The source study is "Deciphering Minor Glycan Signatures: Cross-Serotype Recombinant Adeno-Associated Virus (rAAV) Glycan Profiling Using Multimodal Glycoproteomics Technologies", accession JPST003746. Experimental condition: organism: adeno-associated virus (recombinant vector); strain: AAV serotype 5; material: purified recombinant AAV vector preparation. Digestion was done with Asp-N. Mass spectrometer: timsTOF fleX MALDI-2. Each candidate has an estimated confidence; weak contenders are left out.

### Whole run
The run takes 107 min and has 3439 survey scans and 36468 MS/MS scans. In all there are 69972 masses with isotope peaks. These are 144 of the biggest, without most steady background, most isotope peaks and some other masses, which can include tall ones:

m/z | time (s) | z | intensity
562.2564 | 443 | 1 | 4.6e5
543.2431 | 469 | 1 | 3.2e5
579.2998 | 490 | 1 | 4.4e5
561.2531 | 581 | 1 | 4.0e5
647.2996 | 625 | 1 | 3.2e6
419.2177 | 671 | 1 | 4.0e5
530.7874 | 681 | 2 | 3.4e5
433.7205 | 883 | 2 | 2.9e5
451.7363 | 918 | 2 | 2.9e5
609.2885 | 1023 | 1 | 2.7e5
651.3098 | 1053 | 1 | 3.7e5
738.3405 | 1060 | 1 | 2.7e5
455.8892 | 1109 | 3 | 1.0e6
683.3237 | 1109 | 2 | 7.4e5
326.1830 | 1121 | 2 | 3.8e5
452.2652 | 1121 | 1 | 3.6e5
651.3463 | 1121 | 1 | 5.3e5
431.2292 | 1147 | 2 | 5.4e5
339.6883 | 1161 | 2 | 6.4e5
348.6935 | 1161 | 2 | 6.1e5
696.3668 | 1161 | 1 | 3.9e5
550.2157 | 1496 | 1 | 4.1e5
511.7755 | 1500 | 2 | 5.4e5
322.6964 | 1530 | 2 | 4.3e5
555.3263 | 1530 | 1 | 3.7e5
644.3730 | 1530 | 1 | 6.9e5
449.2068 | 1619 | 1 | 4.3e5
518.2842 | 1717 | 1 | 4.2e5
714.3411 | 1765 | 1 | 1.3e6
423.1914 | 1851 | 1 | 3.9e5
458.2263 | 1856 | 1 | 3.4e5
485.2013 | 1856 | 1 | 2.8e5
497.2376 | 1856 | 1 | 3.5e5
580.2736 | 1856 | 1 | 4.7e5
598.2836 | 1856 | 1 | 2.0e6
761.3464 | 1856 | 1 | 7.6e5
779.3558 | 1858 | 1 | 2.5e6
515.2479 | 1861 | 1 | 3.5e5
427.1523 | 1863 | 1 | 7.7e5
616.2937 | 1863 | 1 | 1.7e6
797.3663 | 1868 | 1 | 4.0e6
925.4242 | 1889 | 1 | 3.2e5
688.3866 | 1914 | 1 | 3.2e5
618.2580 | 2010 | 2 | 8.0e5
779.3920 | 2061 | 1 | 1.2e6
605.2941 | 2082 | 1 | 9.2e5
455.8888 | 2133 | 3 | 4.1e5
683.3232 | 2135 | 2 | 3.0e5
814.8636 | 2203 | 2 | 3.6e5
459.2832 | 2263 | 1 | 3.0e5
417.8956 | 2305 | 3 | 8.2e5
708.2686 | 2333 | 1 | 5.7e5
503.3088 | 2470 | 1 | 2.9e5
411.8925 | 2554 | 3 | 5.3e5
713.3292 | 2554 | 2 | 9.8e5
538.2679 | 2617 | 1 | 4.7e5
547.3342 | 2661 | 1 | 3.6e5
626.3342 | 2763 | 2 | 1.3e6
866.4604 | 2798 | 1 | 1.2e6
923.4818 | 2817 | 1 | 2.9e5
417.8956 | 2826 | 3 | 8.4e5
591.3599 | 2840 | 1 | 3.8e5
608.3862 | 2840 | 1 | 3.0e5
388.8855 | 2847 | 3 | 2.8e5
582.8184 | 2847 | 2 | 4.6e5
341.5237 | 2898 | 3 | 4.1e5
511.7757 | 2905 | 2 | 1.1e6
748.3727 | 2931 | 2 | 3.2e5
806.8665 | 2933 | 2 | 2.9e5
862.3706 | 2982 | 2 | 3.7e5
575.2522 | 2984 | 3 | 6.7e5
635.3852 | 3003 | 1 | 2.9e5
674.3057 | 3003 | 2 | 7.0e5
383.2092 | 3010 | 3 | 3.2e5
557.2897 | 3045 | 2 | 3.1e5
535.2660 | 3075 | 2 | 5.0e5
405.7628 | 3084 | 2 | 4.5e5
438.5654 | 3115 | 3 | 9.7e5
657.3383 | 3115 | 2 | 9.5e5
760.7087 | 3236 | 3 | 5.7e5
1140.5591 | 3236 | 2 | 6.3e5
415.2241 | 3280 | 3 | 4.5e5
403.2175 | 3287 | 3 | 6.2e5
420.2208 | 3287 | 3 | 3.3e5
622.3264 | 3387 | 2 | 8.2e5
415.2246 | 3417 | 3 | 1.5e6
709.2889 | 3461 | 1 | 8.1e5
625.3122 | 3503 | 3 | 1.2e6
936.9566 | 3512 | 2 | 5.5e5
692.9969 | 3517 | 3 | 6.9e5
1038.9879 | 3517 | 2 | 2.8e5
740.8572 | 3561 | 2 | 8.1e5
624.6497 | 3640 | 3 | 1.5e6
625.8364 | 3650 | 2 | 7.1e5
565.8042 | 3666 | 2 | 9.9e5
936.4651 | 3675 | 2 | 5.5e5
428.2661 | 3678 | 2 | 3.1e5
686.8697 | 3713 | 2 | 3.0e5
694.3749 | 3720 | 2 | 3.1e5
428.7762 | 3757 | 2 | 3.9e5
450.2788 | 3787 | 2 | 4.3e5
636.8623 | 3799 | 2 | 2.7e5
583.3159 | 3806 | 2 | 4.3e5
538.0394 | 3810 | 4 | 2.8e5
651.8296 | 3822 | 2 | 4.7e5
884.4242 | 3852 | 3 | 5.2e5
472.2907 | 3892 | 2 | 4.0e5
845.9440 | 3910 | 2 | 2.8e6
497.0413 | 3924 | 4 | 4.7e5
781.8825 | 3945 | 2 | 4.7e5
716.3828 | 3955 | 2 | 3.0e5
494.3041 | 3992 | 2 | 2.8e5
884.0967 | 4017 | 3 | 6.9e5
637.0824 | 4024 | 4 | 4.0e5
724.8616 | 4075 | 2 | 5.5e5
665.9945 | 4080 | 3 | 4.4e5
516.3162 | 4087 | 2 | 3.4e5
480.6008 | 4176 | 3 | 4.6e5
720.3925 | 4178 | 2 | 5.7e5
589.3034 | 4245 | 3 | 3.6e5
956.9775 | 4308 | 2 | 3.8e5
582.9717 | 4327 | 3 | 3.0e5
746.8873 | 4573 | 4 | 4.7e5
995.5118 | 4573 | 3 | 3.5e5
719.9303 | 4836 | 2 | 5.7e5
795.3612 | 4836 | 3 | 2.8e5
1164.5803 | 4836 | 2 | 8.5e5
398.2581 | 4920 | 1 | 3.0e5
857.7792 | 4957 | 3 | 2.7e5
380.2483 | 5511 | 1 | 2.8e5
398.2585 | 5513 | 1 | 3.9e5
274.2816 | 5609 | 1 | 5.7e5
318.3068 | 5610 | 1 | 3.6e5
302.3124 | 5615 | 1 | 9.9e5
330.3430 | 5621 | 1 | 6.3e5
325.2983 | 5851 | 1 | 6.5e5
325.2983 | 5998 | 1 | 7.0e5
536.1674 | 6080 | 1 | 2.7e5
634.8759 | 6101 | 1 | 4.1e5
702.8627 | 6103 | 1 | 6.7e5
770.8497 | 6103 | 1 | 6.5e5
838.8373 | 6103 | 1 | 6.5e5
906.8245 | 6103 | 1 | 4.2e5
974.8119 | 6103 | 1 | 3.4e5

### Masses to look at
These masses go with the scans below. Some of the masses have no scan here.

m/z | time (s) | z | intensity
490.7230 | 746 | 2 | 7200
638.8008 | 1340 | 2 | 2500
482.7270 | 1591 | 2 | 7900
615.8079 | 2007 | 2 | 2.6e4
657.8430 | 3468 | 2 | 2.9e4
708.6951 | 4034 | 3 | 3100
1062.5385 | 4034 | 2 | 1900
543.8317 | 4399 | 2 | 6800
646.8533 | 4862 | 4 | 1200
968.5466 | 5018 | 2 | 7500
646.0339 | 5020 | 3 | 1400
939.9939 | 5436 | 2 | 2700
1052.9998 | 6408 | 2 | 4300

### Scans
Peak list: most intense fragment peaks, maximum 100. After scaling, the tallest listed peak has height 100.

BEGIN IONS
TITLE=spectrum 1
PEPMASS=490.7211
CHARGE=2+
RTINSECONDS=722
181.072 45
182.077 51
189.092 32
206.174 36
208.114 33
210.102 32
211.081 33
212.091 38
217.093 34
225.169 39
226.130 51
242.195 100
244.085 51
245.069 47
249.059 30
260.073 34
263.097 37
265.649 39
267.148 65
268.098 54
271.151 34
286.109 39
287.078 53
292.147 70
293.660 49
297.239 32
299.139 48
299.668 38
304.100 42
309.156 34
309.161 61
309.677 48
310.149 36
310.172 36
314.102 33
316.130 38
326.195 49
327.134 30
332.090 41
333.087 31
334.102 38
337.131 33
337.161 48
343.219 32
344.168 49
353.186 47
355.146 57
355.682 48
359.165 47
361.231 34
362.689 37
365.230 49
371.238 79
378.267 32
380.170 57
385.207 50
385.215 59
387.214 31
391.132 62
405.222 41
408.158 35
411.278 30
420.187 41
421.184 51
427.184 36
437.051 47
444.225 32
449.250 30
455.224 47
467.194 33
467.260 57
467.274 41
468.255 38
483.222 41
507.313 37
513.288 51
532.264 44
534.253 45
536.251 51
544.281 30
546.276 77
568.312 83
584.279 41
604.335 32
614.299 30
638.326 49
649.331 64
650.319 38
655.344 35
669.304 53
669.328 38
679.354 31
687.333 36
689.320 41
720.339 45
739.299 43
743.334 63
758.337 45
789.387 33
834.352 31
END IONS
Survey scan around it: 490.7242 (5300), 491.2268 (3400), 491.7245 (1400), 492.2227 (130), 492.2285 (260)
Peptide matches:
* DSELKNM(ox)Q	probable
Interpreted peaks: b3-18 314.10, b6(2+) 344.17, y3-17 391.13, y3 408.16, b4-18 427.18, y4 536.25, y5 649.33, b6-18 669.33, b6 687.33, b7 834.35

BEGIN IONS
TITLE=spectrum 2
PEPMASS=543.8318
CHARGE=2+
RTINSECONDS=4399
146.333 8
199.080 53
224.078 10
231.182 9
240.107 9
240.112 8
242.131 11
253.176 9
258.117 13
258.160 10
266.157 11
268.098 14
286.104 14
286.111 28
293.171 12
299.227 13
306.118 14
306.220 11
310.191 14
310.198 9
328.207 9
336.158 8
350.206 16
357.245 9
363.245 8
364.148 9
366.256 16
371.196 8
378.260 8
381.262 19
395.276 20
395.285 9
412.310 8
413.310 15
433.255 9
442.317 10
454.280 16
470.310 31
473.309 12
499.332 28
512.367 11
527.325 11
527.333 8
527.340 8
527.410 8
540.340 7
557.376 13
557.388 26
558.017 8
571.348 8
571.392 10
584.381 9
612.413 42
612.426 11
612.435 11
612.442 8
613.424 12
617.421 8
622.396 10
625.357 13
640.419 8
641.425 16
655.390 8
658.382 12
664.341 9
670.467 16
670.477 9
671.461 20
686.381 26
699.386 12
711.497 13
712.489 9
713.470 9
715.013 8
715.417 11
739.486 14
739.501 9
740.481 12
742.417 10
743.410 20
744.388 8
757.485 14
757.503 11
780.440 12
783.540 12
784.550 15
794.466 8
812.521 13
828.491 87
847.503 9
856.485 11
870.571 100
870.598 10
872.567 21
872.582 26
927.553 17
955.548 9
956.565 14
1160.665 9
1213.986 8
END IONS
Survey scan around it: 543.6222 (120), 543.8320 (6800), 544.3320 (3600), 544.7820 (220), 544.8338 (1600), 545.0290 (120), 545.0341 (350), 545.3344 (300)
Peptide matches:
* DTSLIRGLVL	confident
Interpreted peaks: b3-18 286.10, y5-17 540.34, y5 557.38, a6 658.38, y6 670.47, b6 686.38, b7 743.41, y7 783.54, a8 828.49, b8 856.49, y8 870.57, a9 927.55, b9 955.55

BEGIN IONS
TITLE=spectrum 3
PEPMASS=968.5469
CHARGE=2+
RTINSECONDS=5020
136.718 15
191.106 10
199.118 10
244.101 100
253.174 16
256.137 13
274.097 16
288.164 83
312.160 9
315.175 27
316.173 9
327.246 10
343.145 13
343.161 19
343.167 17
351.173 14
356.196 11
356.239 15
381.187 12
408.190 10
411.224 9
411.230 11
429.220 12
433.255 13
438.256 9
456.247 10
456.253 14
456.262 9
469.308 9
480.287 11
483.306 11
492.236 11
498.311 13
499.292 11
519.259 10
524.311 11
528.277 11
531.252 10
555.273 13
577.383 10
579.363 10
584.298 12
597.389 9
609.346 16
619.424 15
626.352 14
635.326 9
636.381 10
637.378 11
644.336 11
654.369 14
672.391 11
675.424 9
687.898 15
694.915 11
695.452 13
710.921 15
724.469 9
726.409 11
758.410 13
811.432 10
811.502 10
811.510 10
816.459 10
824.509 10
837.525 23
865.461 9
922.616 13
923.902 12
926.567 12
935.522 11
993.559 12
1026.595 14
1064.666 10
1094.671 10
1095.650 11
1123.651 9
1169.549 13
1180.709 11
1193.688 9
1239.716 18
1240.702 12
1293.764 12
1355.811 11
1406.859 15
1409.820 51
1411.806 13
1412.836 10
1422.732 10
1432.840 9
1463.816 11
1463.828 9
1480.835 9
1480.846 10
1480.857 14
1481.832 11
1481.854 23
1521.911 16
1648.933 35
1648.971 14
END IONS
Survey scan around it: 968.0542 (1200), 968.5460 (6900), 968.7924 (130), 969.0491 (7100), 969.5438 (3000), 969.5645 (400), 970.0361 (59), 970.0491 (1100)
Peptide matches:
* DAGVIAGLNVLRIINEPTA	confident
Interpreted peaks: y2 191.11, b4 343.16, b5 456.25, b7 584.30, y6 644.34, b14-17(2+) 694.92, b9 811.43, b16-17(2+) 816.46, y9 1026.60, y11 1239.72, y13 1409.82, y14-17 1463.82, y14 1480.85, b16 1648.93

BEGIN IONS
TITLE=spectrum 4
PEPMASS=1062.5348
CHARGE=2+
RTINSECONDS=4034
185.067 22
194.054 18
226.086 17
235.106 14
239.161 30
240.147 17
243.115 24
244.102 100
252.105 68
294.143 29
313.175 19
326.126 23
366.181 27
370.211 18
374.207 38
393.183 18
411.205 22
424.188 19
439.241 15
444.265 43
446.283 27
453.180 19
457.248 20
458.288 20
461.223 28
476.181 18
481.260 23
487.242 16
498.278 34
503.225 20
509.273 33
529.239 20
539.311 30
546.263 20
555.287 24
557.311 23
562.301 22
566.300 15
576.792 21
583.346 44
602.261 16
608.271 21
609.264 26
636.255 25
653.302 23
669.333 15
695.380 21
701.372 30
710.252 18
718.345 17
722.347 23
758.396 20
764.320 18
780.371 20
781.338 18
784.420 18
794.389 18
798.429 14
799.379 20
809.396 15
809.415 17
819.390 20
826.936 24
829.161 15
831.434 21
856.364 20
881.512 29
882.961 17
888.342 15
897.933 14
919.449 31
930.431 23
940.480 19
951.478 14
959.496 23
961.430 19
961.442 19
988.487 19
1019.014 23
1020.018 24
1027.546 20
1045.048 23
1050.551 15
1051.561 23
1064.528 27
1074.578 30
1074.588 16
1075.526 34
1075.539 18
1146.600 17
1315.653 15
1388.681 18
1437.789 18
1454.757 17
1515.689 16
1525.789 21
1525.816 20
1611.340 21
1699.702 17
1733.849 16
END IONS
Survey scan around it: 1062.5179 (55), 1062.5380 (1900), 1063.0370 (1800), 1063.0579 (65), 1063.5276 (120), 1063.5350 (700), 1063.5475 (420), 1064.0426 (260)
Peptide matches:
* DQIQNAQYLLQNSVKQYA	probable
Interpreted peaks: b2-18 226.09, y2-18 235.11, y4 509.27, b6-17 653.30, y6 695.38, b7-18 780.37, b7-17 781.34, y7 809.42, y8-18 919.45, b8 961.44, y9 1050.55, y10-17 1146.60, b11 1315.65, y12 1454.76, y13 1525.79

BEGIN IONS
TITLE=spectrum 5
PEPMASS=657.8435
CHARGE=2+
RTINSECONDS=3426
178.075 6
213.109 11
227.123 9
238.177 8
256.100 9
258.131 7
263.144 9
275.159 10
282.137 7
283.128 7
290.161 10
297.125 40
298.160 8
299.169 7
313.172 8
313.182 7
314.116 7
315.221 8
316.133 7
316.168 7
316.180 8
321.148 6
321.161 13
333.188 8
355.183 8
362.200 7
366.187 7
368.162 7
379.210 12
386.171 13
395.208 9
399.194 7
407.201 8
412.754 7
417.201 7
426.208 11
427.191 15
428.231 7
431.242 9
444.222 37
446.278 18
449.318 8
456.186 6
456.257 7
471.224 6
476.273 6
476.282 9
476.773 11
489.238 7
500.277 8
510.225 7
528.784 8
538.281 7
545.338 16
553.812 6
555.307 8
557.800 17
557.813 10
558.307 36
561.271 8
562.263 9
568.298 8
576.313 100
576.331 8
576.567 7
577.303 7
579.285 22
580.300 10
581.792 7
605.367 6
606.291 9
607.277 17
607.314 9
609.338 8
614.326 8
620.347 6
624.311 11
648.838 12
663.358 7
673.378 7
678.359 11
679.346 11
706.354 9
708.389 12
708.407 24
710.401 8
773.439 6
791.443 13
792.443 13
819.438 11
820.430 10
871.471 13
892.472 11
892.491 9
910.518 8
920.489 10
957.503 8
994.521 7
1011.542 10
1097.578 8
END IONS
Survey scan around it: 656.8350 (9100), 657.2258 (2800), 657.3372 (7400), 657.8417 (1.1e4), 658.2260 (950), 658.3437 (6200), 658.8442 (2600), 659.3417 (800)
Peptide matches:
* AESRYVLTGRY	confident
Interpreted peaks: y3 395.21, b4-18 426.21, b4-17 427.19, b4 444.22, b10-18(2+) 558.31, y5 609.34, prec-18(2+) 648.84, a6 678.36, b6 706.35, y6 708.41, a7 791.44, a7 13C 792.44, b7 819.44, y7 871.47, a8 892.49, b8 920.49, y9-17 1097.58

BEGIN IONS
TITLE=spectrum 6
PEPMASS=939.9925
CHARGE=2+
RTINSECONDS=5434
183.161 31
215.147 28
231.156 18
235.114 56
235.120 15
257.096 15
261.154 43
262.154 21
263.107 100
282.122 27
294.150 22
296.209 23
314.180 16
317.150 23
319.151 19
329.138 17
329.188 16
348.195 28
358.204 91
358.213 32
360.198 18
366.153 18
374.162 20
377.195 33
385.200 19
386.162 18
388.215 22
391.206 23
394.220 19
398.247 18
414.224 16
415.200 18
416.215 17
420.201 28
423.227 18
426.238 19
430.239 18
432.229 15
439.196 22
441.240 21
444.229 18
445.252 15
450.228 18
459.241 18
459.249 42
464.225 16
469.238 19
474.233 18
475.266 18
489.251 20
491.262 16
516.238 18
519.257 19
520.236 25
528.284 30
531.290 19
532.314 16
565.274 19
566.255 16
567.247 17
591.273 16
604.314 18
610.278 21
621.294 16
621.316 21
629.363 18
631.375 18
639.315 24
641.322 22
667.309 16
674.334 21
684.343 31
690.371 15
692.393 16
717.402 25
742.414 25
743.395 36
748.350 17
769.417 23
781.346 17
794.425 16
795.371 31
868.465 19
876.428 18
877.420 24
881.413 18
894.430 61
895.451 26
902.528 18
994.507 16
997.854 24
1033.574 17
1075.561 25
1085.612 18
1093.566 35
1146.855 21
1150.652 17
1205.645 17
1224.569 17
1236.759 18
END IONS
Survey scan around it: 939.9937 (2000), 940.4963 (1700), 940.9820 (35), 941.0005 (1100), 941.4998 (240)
Peptide matches:
* DFLSGFQVVVLTNTPLE	confident
Interpreted peaks: b2 263.11, a3 348.20, y3 358.20, y4-18 441.24, y4 459.24, b5 520.24, a6 639.32, b6 667.31, y6 674.33, y7-18 769.42, b7 795.37, y8-18 868.47, b8-18 876.43, b8-17 877.42, b8 894.43, b10-17 1075.56, b11 1205.65

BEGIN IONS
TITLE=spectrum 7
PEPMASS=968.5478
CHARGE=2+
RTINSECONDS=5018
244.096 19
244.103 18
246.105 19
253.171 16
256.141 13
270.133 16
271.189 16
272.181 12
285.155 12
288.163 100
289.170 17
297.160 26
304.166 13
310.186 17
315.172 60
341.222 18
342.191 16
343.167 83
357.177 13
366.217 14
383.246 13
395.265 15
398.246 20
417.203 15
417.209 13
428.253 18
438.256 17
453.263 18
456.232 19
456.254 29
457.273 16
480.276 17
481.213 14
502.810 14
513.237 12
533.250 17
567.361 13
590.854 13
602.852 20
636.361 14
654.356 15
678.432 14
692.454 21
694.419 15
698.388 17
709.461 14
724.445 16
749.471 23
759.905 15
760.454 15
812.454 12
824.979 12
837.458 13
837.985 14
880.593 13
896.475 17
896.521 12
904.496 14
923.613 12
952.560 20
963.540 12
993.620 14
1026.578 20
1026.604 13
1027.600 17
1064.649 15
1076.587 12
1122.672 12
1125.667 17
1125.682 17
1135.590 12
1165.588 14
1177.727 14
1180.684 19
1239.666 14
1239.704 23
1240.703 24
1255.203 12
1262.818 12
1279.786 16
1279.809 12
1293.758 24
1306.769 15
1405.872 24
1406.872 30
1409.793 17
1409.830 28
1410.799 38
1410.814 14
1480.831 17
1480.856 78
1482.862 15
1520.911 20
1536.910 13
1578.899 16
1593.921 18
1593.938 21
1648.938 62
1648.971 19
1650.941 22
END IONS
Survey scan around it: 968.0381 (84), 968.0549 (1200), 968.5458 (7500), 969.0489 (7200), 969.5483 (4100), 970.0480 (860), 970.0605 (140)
The same precursor as scan 3 and at about the same time. Recurring here: scan 3's b4, b5, b16, y9, y11, y13 and y14.
Peptide matches:
* DAGVIAGLNVLRIINEPTA	confident
Interpreted peaks: b3 244.10, int GLN 285.16, y3 288.16, int IIN 341.22, b4 343.17, int INE 357.18, y4 417.20, a5 428.25, b5 456.25, y5-18 513.24, b14-18(2+) 694.42, b15(2+) 760.45, b16(2+) 824.98, y16-18(2+) 837.99, y8-17 896.48, y9 1026.60, y10 1125.67, y11 1239.70, y11 13C 1240.70, b14 1405.87, b14 13C 1406.87, y13 1409.79, y14 1480.86, y15 1593.94, b16 1648.94

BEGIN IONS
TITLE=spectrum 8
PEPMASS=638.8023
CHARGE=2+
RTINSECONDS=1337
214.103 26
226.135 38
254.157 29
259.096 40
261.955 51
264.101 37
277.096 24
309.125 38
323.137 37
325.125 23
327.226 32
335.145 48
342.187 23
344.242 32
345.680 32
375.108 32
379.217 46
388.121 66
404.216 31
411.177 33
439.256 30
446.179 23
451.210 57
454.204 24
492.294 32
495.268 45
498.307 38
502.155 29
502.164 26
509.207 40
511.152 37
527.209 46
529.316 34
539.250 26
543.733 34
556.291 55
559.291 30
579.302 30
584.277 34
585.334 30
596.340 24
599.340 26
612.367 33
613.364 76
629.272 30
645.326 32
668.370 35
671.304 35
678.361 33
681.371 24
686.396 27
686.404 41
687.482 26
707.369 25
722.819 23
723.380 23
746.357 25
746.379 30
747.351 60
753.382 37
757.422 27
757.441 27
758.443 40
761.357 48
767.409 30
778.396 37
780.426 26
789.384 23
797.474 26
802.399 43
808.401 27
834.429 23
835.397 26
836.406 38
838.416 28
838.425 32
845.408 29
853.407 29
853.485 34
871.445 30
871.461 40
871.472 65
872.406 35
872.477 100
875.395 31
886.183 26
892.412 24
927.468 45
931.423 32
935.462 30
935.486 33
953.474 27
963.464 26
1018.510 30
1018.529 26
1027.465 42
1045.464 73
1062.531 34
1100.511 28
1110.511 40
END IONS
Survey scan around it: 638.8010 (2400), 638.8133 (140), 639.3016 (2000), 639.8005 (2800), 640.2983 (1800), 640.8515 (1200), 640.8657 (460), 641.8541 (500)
Peptide matches:
* EEM(ox)NALRGQVGG	possible
Interpreted peaks: b2 259.10, y8(2+) 379.22, b3-18 388.12, b4-18 502.16, b5-64 527.21, y6-17 556.29, y7 686.40, y8 757.42, y9 871.47, y10 1018.51, b9-18 1027.47, b9 1045.46

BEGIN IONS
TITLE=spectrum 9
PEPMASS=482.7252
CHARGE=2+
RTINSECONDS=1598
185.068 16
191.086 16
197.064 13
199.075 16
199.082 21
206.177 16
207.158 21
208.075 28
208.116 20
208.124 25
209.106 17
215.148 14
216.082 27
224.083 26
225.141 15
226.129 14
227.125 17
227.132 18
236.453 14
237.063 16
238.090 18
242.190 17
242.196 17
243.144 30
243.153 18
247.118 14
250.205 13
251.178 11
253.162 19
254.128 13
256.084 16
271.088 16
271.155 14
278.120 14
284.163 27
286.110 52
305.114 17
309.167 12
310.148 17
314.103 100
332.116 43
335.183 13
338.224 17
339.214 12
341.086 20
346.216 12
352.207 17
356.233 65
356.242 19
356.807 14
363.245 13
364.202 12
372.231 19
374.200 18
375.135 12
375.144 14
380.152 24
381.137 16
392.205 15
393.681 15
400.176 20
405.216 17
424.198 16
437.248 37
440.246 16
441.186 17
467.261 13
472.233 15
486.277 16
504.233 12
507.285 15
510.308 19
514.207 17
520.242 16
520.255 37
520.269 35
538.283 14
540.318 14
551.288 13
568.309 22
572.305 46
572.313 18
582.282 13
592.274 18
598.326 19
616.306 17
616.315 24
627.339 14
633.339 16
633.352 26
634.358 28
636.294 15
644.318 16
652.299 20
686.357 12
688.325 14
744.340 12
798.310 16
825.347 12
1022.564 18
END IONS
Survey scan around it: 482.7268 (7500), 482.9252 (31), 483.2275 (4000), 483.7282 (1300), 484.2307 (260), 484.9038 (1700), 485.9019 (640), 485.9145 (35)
Peptide matches:
* DSELKNMQ	probable
Interpreted peaks: y2 278.12, b3-18 314.10, y3-17 375.14, y4 520.26, y5-17 616.32, y5 633.34

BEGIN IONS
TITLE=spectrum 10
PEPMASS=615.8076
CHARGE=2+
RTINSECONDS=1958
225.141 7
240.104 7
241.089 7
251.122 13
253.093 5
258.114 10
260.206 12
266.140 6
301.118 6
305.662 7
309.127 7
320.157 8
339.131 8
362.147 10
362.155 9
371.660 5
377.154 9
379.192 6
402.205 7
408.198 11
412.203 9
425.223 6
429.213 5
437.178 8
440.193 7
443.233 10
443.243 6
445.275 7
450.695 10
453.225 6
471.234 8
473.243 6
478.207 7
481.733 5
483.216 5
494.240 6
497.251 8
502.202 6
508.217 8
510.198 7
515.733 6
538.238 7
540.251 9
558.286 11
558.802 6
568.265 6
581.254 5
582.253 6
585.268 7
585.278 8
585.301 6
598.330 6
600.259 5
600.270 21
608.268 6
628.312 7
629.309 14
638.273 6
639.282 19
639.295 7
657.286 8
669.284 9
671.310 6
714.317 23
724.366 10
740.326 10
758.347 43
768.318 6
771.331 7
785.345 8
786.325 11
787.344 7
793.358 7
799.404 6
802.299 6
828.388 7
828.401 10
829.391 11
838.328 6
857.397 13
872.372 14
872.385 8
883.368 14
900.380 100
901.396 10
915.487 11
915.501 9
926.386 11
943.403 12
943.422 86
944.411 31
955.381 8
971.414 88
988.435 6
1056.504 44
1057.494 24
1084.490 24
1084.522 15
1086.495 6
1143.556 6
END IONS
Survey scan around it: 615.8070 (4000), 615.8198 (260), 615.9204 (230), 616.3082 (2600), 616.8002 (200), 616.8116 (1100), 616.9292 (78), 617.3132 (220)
Peptide matches:
* DAEQRGENALK	confident
Interpreted peaks: y4 445.28, b8(2+) 450.70, y10(2+) 558.29, b5-18 582.25, b5 600.27, b6-18 639.28, b6 657.29, b7-18 768.32, b7 786.33, a8 872.39, b8-17 883.37, b8 900.38, y8 915.50, a9 943.42, b9 971.41, a10 1056.50, b10 1084.49

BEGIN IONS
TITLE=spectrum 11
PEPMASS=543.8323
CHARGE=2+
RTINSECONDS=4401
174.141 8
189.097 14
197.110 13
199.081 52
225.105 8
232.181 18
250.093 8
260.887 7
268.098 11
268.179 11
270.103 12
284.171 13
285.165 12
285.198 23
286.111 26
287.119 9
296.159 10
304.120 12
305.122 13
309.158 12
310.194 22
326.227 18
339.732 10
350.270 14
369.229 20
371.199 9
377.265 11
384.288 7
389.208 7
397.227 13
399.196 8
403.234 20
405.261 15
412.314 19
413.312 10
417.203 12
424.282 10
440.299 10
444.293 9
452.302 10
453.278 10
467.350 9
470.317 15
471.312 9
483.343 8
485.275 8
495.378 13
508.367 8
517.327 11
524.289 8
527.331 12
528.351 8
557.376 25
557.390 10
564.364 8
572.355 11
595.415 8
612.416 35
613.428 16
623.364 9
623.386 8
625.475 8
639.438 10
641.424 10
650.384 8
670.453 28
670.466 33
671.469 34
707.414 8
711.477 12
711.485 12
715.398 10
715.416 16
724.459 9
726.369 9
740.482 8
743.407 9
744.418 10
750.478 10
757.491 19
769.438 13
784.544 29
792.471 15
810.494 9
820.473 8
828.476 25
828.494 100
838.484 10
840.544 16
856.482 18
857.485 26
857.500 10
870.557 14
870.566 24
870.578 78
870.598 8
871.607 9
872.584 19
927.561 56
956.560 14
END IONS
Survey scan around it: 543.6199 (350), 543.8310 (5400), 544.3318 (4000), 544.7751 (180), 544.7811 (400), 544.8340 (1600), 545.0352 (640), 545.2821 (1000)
The same precursor as scan 2 and at about the same time. Recurring here: that scan's b7, b8, y5, y6 and y8.
Peptide matches:
* DTSLIRGLVL	probable
Interpreted peaks: b4 417.20, y5 557.38, y6 670.47, a7 715.42, b7-17 726.37, b7 743.41, a8 828.49, b8-18 838.48, b8 856.48, y8 870.58

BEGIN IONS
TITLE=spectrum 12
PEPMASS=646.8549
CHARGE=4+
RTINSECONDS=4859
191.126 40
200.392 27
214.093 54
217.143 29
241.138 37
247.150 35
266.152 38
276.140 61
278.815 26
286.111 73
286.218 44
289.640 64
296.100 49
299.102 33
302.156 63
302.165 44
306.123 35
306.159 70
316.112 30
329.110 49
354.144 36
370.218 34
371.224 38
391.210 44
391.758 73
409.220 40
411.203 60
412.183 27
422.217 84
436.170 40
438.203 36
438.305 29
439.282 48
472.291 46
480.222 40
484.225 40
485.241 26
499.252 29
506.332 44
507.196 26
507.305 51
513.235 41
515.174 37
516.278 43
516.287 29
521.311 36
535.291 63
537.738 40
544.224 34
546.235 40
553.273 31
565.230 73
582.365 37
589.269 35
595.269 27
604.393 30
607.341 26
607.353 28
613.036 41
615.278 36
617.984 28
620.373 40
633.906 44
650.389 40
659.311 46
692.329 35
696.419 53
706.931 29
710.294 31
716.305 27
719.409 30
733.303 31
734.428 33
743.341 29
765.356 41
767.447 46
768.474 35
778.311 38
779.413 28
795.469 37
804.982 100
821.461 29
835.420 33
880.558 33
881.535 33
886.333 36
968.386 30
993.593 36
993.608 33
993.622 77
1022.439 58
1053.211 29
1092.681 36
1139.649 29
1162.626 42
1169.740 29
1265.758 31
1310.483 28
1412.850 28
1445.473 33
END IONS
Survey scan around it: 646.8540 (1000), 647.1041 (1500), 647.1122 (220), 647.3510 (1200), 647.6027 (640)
Peptide matches:
* DGSLNTANGFPVFATVILANHVAKK	probable
Interpreted peaks: y5 582.37, b7 659.31, y6 696.42, y7 767.45, y15-18(2+) 795.47, y9 993.62, y10 1092.68

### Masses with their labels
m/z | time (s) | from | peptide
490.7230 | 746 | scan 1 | DSELKNM(ox)Q
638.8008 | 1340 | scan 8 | EEM(ox)NALRGQVGG (uncertain)
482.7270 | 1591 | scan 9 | DSELKNMQ
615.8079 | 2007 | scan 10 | DAEQRGENALK
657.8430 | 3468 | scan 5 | AESRYVLTGRY
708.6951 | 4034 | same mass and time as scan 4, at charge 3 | DQIQNAQYLLQNSVKQYA
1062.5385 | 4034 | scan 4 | DQIQNAQYLLQNSVKQYA
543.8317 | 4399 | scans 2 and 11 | DTSLIRGLVL
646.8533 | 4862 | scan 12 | DGSLNTANGFPVFATVILANHVAKK
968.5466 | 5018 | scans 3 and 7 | DAGVIAGLNVLRIINEPTA
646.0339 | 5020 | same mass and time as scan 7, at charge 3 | DAGVIAGLNVLRIINEPTA
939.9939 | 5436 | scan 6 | DFLSGFQVVVLTNTPLE
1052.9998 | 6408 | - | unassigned